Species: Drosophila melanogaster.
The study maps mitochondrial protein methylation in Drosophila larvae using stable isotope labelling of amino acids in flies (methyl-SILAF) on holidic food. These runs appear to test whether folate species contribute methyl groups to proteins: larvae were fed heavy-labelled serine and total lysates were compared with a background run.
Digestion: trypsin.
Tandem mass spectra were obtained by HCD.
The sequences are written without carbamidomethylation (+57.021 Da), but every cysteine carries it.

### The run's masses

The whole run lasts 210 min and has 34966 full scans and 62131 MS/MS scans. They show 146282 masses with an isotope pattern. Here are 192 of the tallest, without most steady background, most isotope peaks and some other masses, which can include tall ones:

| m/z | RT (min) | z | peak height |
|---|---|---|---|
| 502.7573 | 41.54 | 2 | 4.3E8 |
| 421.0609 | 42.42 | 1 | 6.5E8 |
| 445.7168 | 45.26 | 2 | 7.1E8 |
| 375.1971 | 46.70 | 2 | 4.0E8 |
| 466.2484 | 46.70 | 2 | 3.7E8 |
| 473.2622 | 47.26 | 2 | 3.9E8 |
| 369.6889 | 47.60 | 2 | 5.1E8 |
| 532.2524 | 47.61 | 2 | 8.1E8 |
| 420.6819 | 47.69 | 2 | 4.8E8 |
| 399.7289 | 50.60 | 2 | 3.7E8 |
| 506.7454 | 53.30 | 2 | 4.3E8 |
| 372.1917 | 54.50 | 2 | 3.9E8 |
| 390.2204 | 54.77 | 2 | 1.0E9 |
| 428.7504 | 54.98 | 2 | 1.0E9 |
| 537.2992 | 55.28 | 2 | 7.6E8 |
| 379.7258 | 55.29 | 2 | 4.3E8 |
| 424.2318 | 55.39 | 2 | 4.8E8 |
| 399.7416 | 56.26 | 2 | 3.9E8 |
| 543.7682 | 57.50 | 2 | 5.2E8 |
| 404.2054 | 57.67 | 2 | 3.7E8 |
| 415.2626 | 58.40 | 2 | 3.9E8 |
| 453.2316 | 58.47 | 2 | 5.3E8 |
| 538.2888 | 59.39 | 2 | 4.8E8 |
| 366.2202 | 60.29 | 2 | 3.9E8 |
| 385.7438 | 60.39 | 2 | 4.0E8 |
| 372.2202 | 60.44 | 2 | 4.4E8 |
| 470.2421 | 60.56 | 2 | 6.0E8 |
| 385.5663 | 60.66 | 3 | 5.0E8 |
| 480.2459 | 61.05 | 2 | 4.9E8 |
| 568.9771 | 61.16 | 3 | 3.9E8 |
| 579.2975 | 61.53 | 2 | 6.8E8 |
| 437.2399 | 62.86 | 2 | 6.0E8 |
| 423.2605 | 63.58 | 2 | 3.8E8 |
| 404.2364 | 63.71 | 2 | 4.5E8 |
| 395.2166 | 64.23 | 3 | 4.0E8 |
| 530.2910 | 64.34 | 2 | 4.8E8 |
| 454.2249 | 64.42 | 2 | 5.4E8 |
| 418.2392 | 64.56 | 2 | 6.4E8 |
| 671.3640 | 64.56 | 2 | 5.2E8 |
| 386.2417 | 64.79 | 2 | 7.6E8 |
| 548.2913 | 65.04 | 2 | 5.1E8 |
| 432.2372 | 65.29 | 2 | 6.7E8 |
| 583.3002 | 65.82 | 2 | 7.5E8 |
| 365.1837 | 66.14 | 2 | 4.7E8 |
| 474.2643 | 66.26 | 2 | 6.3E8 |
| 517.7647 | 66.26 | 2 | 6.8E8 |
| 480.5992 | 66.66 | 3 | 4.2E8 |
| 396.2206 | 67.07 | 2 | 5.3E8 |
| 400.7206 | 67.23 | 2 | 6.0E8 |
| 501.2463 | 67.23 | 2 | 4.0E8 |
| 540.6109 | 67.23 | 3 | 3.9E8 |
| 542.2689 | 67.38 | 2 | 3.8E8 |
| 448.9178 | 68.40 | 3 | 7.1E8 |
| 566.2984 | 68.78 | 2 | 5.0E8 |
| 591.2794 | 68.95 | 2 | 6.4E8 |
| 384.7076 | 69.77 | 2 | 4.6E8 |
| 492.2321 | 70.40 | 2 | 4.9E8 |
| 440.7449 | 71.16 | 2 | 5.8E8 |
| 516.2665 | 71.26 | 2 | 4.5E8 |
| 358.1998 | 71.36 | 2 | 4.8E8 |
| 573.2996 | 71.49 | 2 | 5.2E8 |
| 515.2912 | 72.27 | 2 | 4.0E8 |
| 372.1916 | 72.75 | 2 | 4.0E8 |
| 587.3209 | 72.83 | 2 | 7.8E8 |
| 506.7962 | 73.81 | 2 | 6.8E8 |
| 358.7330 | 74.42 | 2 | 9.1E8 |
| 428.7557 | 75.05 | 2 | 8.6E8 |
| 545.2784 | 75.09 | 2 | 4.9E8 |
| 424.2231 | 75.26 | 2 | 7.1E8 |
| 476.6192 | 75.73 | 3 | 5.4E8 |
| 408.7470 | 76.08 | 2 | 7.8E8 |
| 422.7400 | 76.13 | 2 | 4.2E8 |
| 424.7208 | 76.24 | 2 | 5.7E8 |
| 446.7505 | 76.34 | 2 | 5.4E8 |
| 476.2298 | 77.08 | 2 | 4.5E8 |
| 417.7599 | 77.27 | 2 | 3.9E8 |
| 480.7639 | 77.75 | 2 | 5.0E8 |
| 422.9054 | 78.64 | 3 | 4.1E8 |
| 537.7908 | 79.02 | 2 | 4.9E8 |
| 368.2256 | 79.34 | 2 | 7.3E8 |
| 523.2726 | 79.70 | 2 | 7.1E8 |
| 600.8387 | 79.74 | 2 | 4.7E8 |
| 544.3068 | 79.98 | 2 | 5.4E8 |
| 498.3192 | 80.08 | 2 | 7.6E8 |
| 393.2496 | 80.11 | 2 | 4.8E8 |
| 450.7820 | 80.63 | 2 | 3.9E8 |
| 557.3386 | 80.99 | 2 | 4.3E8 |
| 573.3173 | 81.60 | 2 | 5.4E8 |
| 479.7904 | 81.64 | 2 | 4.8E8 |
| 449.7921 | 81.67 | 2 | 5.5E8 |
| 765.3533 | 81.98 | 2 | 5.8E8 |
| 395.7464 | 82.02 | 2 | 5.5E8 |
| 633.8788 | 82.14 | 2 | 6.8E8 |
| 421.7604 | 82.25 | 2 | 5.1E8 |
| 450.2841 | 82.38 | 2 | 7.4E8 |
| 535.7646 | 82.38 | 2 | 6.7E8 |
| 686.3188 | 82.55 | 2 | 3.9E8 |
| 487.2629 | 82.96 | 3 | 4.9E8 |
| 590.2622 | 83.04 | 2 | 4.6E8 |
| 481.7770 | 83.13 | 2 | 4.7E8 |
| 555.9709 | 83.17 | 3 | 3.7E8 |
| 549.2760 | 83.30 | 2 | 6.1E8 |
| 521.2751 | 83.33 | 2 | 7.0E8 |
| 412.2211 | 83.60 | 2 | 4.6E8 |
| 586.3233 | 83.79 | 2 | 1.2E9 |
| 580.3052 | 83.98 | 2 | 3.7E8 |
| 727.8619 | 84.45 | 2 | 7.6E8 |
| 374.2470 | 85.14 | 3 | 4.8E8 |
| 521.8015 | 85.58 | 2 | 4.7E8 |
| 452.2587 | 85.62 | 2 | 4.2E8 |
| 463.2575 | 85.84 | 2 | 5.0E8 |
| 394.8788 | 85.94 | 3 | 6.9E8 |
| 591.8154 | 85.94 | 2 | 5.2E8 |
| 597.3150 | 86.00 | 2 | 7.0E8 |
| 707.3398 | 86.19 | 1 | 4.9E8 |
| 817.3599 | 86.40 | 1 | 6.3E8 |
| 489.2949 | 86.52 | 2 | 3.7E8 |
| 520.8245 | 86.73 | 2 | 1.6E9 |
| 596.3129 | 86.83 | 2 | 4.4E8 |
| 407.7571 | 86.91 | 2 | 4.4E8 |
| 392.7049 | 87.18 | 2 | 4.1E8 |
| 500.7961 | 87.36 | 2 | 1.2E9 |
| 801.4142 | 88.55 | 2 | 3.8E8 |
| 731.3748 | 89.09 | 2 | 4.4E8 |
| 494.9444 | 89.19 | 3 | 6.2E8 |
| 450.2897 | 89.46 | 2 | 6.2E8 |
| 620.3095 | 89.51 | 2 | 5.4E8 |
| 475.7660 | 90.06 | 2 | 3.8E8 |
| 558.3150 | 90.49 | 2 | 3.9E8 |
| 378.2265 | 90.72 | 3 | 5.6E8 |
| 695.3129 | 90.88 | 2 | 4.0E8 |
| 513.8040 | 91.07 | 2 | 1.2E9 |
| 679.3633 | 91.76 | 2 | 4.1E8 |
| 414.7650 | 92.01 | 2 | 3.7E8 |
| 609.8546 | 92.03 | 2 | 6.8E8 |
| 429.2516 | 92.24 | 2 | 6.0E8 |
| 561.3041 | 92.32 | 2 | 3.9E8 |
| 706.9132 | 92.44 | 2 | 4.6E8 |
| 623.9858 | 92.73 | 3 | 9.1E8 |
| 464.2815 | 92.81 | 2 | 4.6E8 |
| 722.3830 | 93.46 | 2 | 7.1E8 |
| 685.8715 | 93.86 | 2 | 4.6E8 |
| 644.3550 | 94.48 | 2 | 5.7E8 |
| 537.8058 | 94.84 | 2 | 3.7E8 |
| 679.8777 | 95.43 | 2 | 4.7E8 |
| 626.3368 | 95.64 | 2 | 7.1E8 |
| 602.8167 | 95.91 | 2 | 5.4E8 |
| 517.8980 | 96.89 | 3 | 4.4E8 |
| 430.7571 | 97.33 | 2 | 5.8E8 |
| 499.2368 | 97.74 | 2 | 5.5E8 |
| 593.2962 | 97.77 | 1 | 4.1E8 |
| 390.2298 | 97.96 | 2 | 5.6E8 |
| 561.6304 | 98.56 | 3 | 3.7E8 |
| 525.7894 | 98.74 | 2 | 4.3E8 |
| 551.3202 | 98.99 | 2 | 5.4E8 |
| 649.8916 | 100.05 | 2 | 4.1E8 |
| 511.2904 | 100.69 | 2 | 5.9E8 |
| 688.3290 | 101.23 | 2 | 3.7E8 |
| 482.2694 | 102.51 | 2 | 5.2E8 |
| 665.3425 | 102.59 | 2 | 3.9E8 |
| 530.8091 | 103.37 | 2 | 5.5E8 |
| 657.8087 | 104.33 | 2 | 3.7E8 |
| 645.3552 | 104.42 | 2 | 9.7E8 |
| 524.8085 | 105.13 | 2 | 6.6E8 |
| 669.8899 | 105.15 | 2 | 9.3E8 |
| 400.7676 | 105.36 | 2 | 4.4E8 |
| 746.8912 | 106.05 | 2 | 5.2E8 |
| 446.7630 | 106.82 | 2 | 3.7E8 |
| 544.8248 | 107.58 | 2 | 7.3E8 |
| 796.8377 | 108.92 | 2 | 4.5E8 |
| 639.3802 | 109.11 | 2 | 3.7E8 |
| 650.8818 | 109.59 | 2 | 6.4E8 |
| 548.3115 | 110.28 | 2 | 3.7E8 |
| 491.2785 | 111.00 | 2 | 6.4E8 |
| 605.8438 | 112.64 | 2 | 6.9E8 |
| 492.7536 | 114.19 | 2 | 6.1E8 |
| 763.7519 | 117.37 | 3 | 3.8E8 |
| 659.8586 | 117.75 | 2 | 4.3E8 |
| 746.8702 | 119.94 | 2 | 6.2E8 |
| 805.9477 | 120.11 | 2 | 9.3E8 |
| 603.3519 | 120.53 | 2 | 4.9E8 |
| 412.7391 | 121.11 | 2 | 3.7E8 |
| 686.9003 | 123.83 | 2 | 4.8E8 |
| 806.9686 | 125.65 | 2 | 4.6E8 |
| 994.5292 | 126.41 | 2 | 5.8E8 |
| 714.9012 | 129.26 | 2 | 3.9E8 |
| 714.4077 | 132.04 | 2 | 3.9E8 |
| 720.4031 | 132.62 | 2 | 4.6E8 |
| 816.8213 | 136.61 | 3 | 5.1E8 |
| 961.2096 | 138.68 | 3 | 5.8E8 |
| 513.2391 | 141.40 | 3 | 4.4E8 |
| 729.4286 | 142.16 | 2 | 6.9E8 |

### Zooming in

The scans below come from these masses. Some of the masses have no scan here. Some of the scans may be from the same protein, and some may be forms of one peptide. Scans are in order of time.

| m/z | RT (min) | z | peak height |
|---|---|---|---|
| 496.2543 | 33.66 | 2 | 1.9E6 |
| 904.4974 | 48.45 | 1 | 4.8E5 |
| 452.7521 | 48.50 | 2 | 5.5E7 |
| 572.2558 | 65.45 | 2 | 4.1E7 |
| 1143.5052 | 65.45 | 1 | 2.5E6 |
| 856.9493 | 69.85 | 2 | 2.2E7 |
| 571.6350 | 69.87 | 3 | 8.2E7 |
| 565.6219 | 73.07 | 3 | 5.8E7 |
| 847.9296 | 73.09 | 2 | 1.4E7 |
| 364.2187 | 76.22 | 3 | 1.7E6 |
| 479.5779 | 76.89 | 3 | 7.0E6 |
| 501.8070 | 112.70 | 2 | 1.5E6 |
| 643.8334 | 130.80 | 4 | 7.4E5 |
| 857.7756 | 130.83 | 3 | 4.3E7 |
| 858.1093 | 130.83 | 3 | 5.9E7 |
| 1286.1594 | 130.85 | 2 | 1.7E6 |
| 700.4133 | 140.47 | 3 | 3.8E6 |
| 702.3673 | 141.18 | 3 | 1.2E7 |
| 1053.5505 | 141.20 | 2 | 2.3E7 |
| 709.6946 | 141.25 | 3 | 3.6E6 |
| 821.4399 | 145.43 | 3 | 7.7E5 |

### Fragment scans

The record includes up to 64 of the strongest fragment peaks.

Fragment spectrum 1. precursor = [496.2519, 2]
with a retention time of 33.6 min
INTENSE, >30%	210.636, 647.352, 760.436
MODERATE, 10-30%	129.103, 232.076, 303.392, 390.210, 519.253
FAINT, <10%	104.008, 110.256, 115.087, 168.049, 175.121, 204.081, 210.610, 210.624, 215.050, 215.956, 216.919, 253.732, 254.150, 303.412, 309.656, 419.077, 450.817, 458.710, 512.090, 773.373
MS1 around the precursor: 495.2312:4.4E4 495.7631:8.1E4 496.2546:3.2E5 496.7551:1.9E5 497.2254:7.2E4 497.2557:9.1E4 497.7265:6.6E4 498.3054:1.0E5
Peak identities: y1 = 175.12, y3 = 390.21, y4 = 519.25, y5 = 647.35, y6 = 760.44, b2 = 232.08, a2 = 204.08
Hits: {"ACIKESQR": 0.85}
Protein: Probable cytochrome P450 12a4, mitochondrial (Cyp12a4, Q9VE00) (or a close relative)

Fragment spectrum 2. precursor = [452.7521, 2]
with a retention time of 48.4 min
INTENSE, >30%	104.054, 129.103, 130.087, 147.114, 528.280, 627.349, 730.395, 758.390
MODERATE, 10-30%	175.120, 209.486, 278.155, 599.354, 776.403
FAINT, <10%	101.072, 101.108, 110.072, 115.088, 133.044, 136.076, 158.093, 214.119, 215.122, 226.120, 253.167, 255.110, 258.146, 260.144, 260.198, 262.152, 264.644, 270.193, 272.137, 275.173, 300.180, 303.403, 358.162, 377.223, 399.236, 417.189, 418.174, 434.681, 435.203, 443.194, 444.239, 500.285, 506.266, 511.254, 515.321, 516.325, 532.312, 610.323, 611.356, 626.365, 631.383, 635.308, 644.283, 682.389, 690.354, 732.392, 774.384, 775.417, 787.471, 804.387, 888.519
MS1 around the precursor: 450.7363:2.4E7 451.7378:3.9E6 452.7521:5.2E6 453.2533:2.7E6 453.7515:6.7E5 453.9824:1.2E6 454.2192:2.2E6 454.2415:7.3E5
Peak identities: y1 = 147.11, y2 = 278.16, y3 = 377.22, y4 = 506.27, y5 = 635.31, b2 = 270.19, b3 = 399.24, b4 = 528.28, b4++ = 264.64, b5 = 627.35, b6 = 758.39, y1-H2O = 129.10, y1-NH3 = 130.09, y2-H2O = 260.14, y6-NH3 = 774.38, b2-NH3 = 253.17, b4-NH3 = 511.25, b5-NH3 = 610.32, a4 = 500.29, a5 = 599.35, a6 = 730.40, precursor-NH3++ = 444.24, internal EEV = 358.16, immonium K = 101.11, immonium M = 104.05
Hits: {"LREEVMK": 0.99}
Protein: Probable cytochrome P450 12a4, mitochondrial (Cyp12a4, Q9VE00) (or a close relative)

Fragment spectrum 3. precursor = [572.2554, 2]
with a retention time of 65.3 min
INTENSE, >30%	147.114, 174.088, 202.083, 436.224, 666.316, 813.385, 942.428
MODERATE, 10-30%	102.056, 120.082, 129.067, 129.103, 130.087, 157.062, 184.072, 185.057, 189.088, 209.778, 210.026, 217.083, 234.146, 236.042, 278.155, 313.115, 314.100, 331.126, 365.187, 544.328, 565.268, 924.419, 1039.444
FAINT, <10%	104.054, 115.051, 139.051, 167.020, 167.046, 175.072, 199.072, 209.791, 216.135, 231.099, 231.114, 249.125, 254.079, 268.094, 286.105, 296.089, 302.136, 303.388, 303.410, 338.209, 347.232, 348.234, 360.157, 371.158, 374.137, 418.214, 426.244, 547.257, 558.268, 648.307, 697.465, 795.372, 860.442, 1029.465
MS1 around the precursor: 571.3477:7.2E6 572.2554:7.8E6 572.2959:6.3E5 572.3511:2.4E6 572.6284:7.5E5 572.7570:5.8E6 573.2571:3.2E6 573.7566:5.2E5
Peak identities: y1 = 147.11, y2 = 278.16, y3 = 365.19, y4 = 436.22, y5 = 565.27, y6 = 666.32, y7 = 813.39, y8 = 942.43, y9 = 1029.47, b2 = 202.08, b3 = 331.13, y1-H2O = 129.10, y1-NH3 = 130.09, y4-H2O = 418.21, y5-H2O = 547.26, y6-H2O = 648.31, y7-H2O = 795.37, y8-H2O = 924.42, b2-H2O = 184.07, b2-NH3 = 185.06, b3-H2O = 313.12, b3-NH3 = 314.10, a2 = 174.09, internal SE-CO = 189.09, internal SE-H2O = 199.07, internal SE = 217.08, internal TE = 231.10, internal FT-H2O = 231.11, internal FT = 249.13, internal TEA = 302.14, immonium E = 102.06, immonium M = 104.05, immonium F = 120.08
Hits: {"NSEFTEASMK": 0.99}
Protein: Probable cytochrome P450 12a4, mitochondrial (Cyp12a4, Q9VE00)

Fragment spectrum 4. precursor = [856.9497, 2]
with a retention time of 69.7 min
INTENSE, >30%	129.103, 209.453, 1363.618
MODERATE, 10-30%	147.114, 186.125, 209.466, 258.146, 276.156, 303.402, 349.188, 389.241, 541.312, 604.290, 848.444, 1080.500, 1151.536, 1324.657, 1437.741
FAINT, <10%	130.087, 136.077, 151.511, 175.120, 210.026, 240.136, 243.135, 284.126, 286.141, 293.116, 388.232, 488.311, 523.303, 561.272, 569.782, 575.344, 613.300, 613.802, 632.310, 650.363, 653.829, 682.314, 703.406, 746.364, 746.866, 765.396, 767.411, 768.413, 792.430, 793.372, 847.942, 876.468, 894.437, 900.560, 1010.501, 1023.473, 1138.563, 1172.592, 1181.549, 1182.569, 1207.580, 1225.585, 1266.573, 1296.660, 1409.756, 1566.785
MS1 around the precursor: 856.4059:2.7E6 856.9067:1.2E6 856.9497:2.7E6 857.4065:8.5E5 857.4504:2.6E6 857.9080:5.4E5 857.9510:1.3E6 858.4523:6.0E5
Peak identities: y1 = 147.11, y2 = 276.16, y3 = 389.24, y4 = 488.31, y5 = 575.34, y6 = 703.41, y10 = 1172.59, y14++ = 792.43, b3 = 286.14, b5 = 541.31, b7 = 767.41, b9 = 1010.50, b10 = 1138.56, b10++ = 569.78, b11 = 1225.59, b11++ = 613.30, b12 = 1324.66, b13 = 1437.74, b14 = 1566.79, y1-H2O = 129.10, y1-NH3 = 130.09, y12-H2O = 1409.76, b5-H2O = 523.30, b10-NH3++ = 561.27, b11-H2O = 1207.58, b11-H2O++ = 604.29, b12-H2O++ = 653.83, a3 = 258.15, a12 = 1296.66, precursor-H2O++ = 847.94, precursor-NH3++ = 848.44, b11++ M+1 = 613.80
Hits: {"EGVVRPENEQSVLEK": 0.99}
Protein: Probable cytochrome P450 12a4, mitochondrial (Cyp12a4, Q9VE00)
Likely also present: YGKPDAGEEDVYAAAR, 2+, precursor 856.40. Ions: y1 = 175.12, b3 = 349.19, y4 = 388.23, b6 = 632.31, y6 = 650.36, y7 = 765.40, y8 = 894.44, y10 = 1080.50, y11 = 1151.54, y12 = 1266.57, y13 = 1363.62

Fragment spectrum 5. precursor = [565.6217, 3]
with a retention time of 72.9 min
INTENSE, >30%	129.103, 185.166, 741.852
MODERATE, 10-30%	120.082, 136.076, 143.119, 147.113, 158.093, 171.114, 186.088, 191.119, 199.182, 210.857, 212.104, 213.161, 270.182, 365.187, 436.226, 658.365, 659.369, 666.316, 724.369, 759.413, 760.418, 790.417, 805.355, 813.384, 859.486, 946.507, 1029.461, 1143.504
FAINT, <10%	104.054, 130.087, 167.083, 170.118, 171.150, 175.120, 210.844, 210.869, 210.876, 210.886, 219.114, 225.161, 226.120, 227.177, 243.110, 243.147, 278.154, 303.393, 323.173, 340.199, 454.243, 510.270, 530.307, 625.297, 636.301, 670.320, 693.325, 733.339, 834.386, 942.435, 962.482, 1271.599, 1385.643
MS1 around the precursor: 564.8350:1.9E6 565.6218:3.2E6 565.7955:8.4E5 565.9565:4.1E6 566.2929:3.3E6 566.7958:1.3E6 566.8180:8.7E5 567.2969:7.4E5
Compared with scan 3, this peptide measures about 551.35 Da heavier. The peaks in common include scan 3's y1, y2, y3, y4, y6, y7, y8 and y9.
Peak identities: y1 = 147.11, y2 = 278.15, y3 = 365.19, y4 = 436.23, y6 = 666.32, y7 = 813.38, y8 = 942.44, y9 = 1029.46, y10 = 1143.50, y11 = 1271.60, y11++ = 636.30, y12 = 1385.64, y12++ = 693.33, y13++ = 741.85, b2 = 213.16, y1-H2O = 129.10, y1-NH3 = 130.09, y13-NH3++ = 733.34, a2 = 185.17, internal PN = 212.10, internal NK = 243.15, internal PNK = 340.20, internal PNKN = 454.24, internal PNKNSE = 670.32, immonium M = 104.05, immonium F = 120.08
Hits: {"VLPNKNSEFTEASMK": 0.99}
Protein: Probable cytochrome P450 12a4, mitochondrial (Cyp12a4, Q9VE00)

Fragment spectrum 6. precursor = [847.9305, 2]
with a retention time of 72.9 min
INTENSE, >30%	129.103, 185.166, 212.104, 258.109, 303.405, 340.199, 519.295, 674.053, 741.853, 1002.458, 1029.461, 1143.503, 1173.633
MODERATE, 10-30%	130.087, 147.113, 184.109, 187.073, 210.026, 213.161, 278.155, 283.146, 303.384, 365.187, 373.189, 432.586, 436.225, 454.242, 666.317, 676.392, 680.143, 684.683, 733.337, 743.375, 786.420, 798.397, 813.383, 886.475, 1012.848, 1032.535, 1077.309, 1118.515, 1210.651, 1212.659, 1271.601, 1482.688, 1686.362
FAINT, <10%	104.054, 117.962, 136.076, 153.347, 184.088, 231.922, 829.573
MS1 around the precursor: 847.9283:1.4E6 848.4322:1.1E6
The same neutral mass as scan 5, at another charge and at about the same time. The peaks in common include that scan's y3, y4, y6, y7, y9, y10, y11 and y13++.
Peak identities: y1 = 147.11, y2 = 278.16, y3 = 365.19, y4 = 436.23, y6 = 666.32, y7 = 813.38, y9 = 1029.46, y10 = 1143.50, y11 = 1271.60, y13 = 1482.69, y13++ = 741.85, y14++ = 798.40, b2 = 213.16, y1-H2O = 129.10, y1-NH3 = 130.09, y13-NH3++ = 733.34, a2 = 185.17, internal PN-CO = 184.11, internal PN = 212.10, internal PNK = 340.20, internal PNKN = 454.24, immonium M = 104.05
Hits: {"VLPNKNSEFTEASMK": 0.99}
Protein: Probable cytochrome P450 12a4, mitochondrial (Cyp12a4, Q9VE00)

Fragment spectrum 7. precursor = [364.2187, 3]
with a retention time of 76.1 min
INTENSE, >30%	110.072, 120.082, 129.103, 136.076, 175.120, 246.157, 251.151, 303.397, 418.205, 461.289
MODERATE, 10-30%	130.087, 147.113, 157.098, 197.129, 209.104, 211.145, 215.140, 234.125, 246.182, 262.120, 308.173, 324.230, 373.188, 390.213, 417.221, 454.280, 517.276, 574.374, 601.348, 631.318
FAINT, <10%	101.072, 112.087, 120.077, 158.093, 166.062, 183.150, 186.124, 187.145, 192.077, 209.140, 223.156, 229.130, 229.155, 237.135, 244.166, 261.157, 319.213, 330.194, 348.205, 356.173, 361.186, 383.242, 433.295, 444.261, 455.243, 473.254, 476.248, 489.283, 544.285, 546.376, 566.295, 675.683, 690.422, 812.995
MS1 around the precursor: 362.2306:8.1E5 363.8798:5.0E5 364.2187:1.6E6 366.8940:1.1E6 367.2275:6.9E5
Peak identities: y1 = 175.12, y2 = 246.16, y3 = 361.19, y4 = 418.21, y5 = 517.28, y9++ = 489.28, b2 = 251.15, b3 = 348.21, b4 = 461.29, b5 = 574.37, y1-NH3 = 158.09, y2-NH3 = 229.13, b3-H2O = 330.19, a2 = 223.16, a4 = 433.30, a5 = 546.38, internal PLI = 324.23, immonium H = 110.07, immonium R-NH3 = 112.09
Hits: {"LHPLIVGN(deam)AR": 0.99}
Protein: Probable cytochrome P450 12a4, mitochondrial (Cyp12a4, Q9VE00)

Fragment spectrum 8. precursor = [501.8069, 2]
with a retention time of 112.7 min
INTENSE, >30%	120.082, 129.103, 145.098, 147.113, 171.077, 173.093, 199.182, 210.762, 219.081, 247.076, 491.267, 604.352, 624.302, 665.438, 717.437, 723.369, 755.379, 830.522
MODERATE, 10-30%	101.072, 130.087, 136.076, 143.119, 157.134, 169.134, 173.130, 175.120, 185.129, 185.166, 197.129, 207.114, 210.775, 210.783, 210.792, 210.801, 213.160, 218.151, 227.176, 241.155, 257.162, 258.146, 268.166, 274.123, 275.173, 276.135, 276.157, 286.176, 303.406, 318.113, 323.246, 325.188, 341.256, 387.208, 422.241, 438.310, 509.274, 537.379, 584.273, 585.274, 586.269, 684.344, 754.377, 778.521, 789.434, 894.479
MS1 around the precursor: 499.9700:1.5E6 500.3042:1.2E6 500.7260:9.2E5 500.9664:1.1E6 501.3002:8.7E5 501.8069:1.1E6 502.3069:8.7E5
Peak identities: y1 = 147.11, y2 = 218.15, y4 = 491.27, y5 = 604.35, y6 = 717.44, y7 = 830.52, b2 = 173.09, b3 = 286.18, y1-H2O = 129.10, y1-NH3 = 130.09, b3-H2O = 268.17, a2 = 145.10, internal LLC = 387.21
Hits: {"TALLLCLAK": 0.99}
Protein: Probable cytochrome P450 12a4, mitochondrial (Cyp12a4, Q9VE00) (or a close relative)

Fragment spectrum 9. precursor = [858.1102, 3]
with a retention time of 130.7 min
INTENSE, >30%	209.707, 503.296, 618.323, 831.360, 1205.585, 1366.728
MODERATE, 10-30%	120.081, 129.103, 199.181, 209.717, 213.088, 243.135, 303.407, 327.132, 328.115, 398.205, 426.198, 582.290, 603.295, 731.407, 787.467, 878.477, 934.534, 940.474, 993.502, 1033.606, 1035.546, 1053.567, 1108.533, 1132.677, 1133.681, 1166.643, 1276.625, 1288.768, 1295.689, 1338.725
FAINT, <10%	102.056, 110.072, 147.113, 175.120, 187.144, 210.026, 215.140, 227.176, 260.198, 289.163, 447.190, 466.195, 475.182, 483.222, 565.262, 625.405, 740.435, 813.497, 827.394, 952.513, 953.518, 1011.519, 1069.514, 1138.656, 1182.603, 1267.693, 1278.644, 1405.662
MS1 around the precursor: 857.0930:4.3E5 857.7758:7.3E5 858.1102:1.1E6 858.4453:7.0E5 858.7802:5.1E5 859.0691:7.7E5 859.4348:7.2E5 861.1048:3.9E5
Peak identities: y1 = 175.12, y2 = 289.16, y4 = 503.30, y5 = 618.32, y6 = 731.41, y7 = 878.48, y8 = 993.50, y9 = 1108.53, y10 = 1205.59, y10++ = 603.30, y11 = 1276.63, y12 = 1405.66, b2 = 227.18, b5 = 625.41, b6 = 740.44, b8 = 952.51, b9 = 1053.57, b10 = 1166.64, b11 = 1295.69, b12 = 1366.73, b9-H2O = 1035.55, a2 = 199.18, a10 = 1138.66, a11 = 1267.69, a12 = 1338.73, internal TL-CO = 187.14, internal DP = 213.09, internal TL = 215.14, internal LE = 243.14, internal DPD = 328.12, internal PDDF = 475.18, immonium E = 102.06, immonium F = 120.08, b8 M+1 = 953.52
Hits: {"ILELRDPDTLEAPDDFIDTINR with an M+1 precursor": 0.99}
Protein: Probable cytochrome P450 12a4, mitochondrial (Cyp12a4, Q9VE00)

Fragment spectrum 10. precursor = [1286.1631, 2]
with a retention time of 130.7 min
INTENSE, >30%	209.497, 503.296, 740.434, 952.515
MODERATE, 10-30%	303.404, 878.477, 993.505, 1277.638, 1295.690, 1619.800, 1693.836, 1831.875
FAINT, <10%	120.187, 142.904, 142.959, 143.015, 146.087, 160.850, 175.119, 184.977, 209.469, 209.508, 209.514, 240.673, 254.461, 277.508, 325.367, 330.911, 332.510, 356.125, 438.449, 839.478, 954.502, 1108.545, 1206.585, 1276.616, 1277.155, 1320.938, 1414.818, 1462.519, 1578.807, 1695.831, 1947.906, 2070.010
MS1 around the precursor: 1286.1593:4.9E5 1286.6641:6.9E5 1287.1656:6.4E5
Peak identities: y1 = 175.12, y4 = 503.30, y7 = 878.48, y8 = 993.51, y11 = 1276.62, y14 = 1619.80, y16 = 1831.88, b6 = 740.43, b8 = 952.52, b11 = 1295.69, b14 = 1578.81, b15 = 1693.84, precursor-H2O++ = 1277.16, precursor-NH3++ = 1277.64
Hits: {"ILELRDPDTLEAPDDFIDTINR": 0.90}
Protein: Probable cytochrome P450 12a4, mitochondrial (Cyp12a4, Q9VE00)

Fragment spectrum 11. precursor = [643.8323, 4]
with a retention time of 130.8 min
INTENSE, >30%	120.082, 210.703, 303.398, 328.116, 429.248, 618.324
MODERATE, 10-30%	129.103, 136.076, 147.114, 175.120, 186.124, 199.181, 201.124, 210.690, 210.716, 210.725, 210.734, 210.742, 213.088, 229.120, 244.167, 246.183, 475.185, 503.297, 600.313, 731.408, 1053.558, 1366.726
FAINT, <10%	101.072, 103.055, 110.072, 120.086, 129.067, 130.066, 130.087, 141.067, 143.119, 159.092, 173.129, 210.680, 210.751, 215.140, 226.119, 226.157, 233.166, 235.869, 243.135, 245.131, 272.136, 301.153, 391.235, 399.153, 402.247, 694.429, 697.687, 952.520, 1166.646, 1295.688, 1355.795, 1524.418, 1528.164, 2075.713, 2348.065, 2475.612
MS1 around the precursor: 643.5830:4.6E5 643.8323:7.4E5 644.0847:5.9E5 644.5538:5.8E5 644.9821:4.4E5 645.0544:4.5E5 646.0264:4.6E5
Peak identities: y1 = 175.12, y3 = 402.25, y4 = 503.30, y5 = 618.32, y6 = 731.41, b8 = 952.52, b9 = 1053.56, b10 = 1166.65, b11 = 1295.69, b12 = 1366.73, y2-NH3 = 272.14, y5-H2O = 600.31, y5-NH3++ = 301.15, a2 = 199.18, internal DPD = 328.12, internal APDD = 399.15, internal PDDF = 475.19, immonium F = 120.08
Hits: {"ILELRDPDTLEAPDDFIDTINR with an M+1 precursor": 0.90}
Protein: Probable cytochrome P450 12a4, mitochondrial (Cyp12a4, Q9VE00)

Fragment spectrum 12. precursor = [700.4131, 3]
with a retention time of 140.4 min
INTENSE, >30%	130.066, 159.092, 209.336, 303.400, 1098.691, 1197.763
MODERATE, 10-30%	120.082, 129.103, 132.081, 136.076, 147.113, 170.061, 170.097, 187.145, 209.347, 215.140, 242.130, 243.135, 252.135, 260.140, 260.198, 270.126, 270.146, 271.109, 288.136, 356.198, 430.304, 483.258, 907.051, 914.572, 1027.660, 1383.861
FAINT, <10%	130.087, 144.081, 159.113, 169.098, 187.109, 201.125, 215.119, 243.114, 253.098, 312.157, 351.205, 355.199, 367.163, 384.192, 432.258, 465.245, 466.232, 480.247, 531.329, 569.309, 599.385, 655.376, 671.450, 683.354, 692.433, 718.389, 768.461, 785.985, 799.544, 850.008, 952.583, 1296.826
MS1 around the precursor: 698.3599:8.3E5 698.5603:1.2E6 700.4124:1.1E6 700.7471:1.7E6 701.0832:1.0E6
Peak identities: y1 = 147.11, y2 = 260.20, y3++ = 187.15, y4 = 430.30, y6 = 671.45, y7 = 799.54, y8 = 914.57, y9 = 1027.66, y10 = 1098.69, y11 = 1197.76, y11++ = 599.39, y12 = 1296.83, y13 = 1383.86, y13++ = 692.43, y16++ = 850.01, b2 = 288.14, y1-H2O = 129.10, y1-NH3 = 130.09, b2-H2O = 270.13, a2 = 260.14, immonium W = 159.09
Hits: {"WTLESVSVVALDKQLGLLK": 0.99}
Protein: Probable cytochrome P450 12a4, mitochondrial (Cyp12a4, Q9VE00)

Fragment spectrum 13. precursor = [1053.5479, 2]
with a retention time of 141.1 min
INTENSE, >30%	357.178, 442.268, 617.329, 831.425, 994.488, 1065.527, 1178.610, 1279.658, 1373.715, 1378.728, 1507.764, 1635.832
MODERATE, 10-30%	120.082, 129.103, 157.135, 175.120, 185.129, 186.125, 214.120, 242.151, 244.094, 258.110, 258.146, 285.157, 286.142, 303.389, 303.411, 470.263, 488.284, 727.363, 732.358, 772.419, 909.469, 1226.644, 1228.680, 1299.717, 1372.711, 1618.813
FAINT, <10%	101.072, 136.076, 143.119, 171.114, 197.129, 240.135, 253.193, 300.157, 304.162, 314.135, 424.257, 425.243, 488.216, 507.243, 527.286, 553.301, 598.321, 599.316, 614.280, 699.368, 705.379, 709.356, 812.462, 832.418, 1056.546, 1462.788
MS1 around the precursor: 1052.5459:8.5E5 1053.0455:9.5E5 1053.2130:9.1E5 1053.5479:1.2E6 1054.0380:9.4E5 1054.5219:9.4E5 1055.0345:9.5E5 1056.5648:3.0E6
Peak identities: y1 = 175.12, y2 = 304.16, y4 = 488.28, y5 = 617.33, y6 = 732.36, y7 = 831.43, y8 = 994.49, y9 = 1065.53, y10 = 1178.61, y11 = 1279.66, y12 = 1378.73, y13 = 1507.76, y14 = 1635.83, b2 = 185.13, b3 = 300.16, b4 = 357.18, b5 = 470.26, b6 = 598.32, b7 = 727.36, y5-H2O = 599.32, y14-NH3 = 1618.81, b7-H2O = 709.36, b9-H2O = 909.47, a2 = 157.14, a5 = 442.27, a7 = 699.37, internal GI-CO = 143.12, internal GI = 171.11, internal IQ = 242.15, internal QE = 258.11, internal LDG = 286.14, immonium Q = 101.07, immonium Y = 136.08
Hits: {"ALDGIQEVTLAYVDEAIER with an M+1 precursor": 0.99}
Protein: Probable cytochrome P450 12a4, mitochondrial (Cyp12a4, Q9VE00)

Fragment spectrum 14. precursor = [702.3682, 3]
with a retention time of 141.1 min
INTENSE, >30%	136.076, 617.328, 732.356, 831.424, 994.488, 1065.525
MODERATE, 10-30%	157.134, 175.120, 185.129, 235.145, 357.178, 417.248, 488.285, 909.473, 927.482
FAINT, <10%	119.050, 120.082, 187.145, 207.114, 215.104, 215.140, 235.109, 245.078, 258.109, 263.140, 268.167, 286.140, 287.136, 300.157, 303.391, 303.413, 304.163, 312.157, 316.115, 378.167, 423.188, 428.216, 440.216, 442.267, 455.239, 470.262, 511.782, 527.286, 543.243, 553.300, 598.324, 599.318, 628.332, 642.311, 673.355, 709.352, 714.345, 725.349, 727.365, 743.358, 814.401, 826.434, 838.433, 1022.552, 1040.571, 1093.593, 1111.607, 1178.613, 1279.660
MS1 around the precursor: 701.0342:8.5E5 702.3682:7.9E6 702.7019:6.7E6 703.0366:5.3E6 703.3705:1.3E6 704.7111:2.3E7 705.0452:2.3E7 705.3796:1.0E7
Peak identities: y1 = 175.12, y2 = 304.16, y3 = 417.25, y4 = 488.29, y5 = 617.33, y6 = 732.36, y7 = 831.42, y8 = 994.49, y9 = 1065.53, y10 = 1178.61, y11 = 1279.66, b2 = 185.13, b3 = 300.16, b4 = 357.18, b5 = 470.26, b6 = 598.32, b7 = 727.37, b8 = 826.43, b9 = 927.48, b10 = 1040.57, b11 = 1111.61, y2-NH3 = 287.14, y5-H2O = 599.32, y6-H2O = 714.35, y7-NH3 = 814.40, b7-H2O = 709.35, b9-H2O = 909.47, b10-H2O = 1022.55, b11-H2O = 1093.59, a2 = 157.13, a5 = 442.27, internal TL-CO = 187.15, internal AY-CO = 207.11, internal VD = 215.10, internal TL = 215.14, internal AY = 235.11, internal YV-CO = 235.15, internal DE = 245.08, internal QE = 258.11, internal YV = 263.14, internal LDG = 286.14, internal DEA = 316.12, internal YVD = 378.17, internal GIQE = 428.22, immonium Y = 136.08
Hits: {"ALDGIQEVTLAYVDEAIER": 0.99}
Protein: Probable cytochrome P450 12a4, mitochondrial (Cyp12a4, Q9VE00)

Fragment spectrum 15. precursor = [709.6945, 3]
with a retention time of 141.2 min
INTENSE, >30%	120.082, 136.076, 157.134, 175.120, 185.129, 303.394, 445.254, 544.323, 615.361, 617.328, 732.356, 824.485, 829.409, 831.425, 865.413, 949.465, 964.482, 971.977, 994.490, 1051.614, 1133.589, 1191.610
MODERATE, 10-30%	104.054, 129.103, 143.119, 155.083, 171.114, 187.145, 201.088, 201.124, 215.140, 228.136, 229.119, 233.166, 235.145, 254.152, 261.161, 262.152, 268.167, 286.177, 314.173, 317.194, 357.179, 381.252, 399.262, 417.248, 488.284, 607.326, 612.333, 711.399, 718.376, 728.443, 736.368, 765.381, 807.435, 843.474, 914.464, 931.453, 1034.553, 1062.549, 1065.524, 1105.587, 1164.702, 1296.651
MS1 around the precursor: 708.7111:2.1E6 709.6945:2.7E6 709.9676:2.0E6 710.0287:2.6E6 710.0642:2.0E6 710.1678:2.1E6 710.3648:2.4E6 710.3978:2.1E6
Against scan 14, this peptide measures about 21.98 Da heavier. Recurring here: scan 14's y1, y3, y4, y5, y6, y7, y8 and y9. Shifted by that mass: that scan's b9 to 949.47, b10 to 1062.55, b11 to 1133.59.
Peak identities: y1 = 175.12, y3 = 417.25, y4 = 488.28, y5 = 617.33, y6 = 732.36, y7 = 831.43, y8 = 994.49, y9 = 1065.52, y13++ = 765.38, y14++ = 829.41, y16++ = 914.46, y17++ = 971.98, b2 = 185.13, b4 = 357.18, b9 = 949.47, b10 = 1062.55, b11 = 1133.59, b12 = 1296.65, b9-H2O = 931.45, a2 = 157.13, a10 = 1034.55, a11 = 1105.59, internal GI-CO = 143.12, internal GI = 171.11, internal TL-CO = 187.15, internal EA = 201.09, internal VT = 201.12, internal TL = 215.14, internal LD = 229.12, internal TLA-H2O = 268.17, internal TLA = 286.18, internal EAI = 314.17, immonium Y = 136.08
Hits: {"ALDGIQEVTLAYVDEAIER and a sodium ion in place of a proton (+21.982 Da), position not fixed by the fragments": 0.90}
Protein: Probable cytochrome P450 12a4, mitochondrial (Cyp12a4, Q9VE00)

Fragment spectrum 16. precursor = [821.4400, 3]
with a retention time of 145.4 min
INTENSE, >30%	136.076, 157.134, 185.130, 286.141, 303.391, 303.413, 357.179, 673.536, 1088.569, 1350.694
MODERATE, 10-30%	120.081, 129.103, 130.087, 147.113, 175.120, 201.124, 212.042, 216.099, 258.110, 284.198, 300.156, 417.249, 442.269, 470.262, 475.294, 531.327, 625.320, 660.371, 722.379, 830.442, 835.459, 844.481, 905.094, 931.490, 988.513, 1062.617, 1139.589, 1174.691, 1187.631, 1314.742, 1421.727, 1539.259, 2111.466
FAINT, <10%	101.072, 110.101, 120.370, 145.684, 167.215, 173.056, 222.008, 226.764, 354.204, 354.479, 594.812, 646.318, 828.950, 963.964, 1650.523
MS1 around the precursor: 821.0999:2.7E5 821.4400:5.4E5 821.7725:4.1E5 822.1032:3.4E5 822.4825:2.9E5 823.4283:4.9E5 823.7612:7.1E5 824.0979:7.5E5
Peak identities: y1 = 147.11, y4 = 531.33, y5 = 660.37, y9 = 1088.57, y10 = 1187.63, y11 = 1350.69, y12 = 1421.73, b2 = 185.13, b3 = 300.16, b4 = 357.18, b5 = 470.26, y1-H2O = 129.10, y1-NH3 = 130.09, a2 = 157.13, a5 = 442.27, internal LDG = 286.14, immonium Q = 101.07, immonium Y = 136.08
Hits: {"ALDGIQEVTLAYVDEAIERLDK with an M+1 precursor": 0.98}
Protein: Probable cytochrome P450 12a4, mitochondrial (Cyp12a4, Q9VE00)

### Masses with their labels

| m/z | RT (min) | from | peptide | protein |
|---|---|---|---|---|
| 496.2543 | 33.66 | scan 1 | ACIKESQR | Cyp12a4 (or a close relative) |
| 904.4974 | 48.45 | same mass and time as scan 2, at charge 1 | LREEVMK | Cyp12a4 (or a close relative) |
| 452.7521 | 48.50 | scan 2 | LREEVMK | Cyp12a4 (or a close relative) |
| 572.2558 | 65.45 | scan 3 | NSEFTEASMK | Cyp12a4 |
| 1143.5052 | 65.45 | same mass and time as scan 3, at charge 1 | NSEFTEASMK | Cyp12a4 |
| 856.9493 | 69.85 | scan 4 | EGVVRPENEQSVLEK | Cyp12a4 |
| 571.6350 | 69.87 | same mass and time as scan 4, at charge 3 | EGVVRPENEQSVLEK | Cyp12a4 |
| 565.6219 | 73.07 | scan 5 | VLPNKNSEFTEASMK | Cyp12a4 |
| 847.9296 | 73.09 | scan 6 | VLPNKNSEFTEASMK | Cyp12a4 |
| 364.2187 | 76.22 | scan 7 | LHPLIVGN(deam)AR | Cyp12a4 |
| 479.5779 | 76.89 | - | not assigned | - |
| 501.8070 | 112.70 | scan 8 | TALLLCLAK | Cyp12a4 (or a close relative) |
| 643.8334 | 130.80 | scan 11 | ILELRDPDTLEAPDDFIDTINR with an M+1 precursor | Cyp12a4 |
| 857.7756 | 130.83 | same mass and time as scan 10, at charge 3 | ILELRDPDTLEAPDDFIDTINR | Cyp12a4 |
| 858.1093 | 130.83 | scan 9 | ILELRDPDTLEAPDDFIDTINR with an M+1 precursor | Cyp12a4 |
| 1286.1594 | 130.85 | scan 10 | ILELRDPDTLEAPDDFIDTINR | Cyp12a4 |
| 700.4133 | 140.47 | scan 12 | WTLESVSVVALDKQLGLLK | Cyp12a4 |
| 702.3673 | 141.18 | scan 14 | ALDGIQEVTLAYVDEAIER | Cyp12a4 |
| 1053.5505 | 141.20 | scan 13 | ALDGIQEVTLAYVDEAIER with an M+1 precursor | Cyp12a4 |
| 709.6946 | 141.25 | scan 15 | ALDGIQEVTLAYVDEAIER plus a sodium ion in place of a proton (+21.982 Da), site not determined | Cyp12a4 |
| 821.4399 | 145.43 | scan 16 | ALDGIQEVTLAYVDEAIERLDK with an M+1 precursor | Cyp12a4 |

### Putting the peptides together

- Scans 1, 2, 3, 4, 5, 6, 7, 8, 9, 10, 11, 12, 13, 14, 15 and 16: 11 peptides of Probable cytochrome P450 12a4, mitochondrial (Cyp12a4, Q9VE00). These scans cover residues 189-229, 275-296, 300-314, 343-351, 359-380 and 387-404 of its 536 residues. 3 of the peptides could also come from a close relative.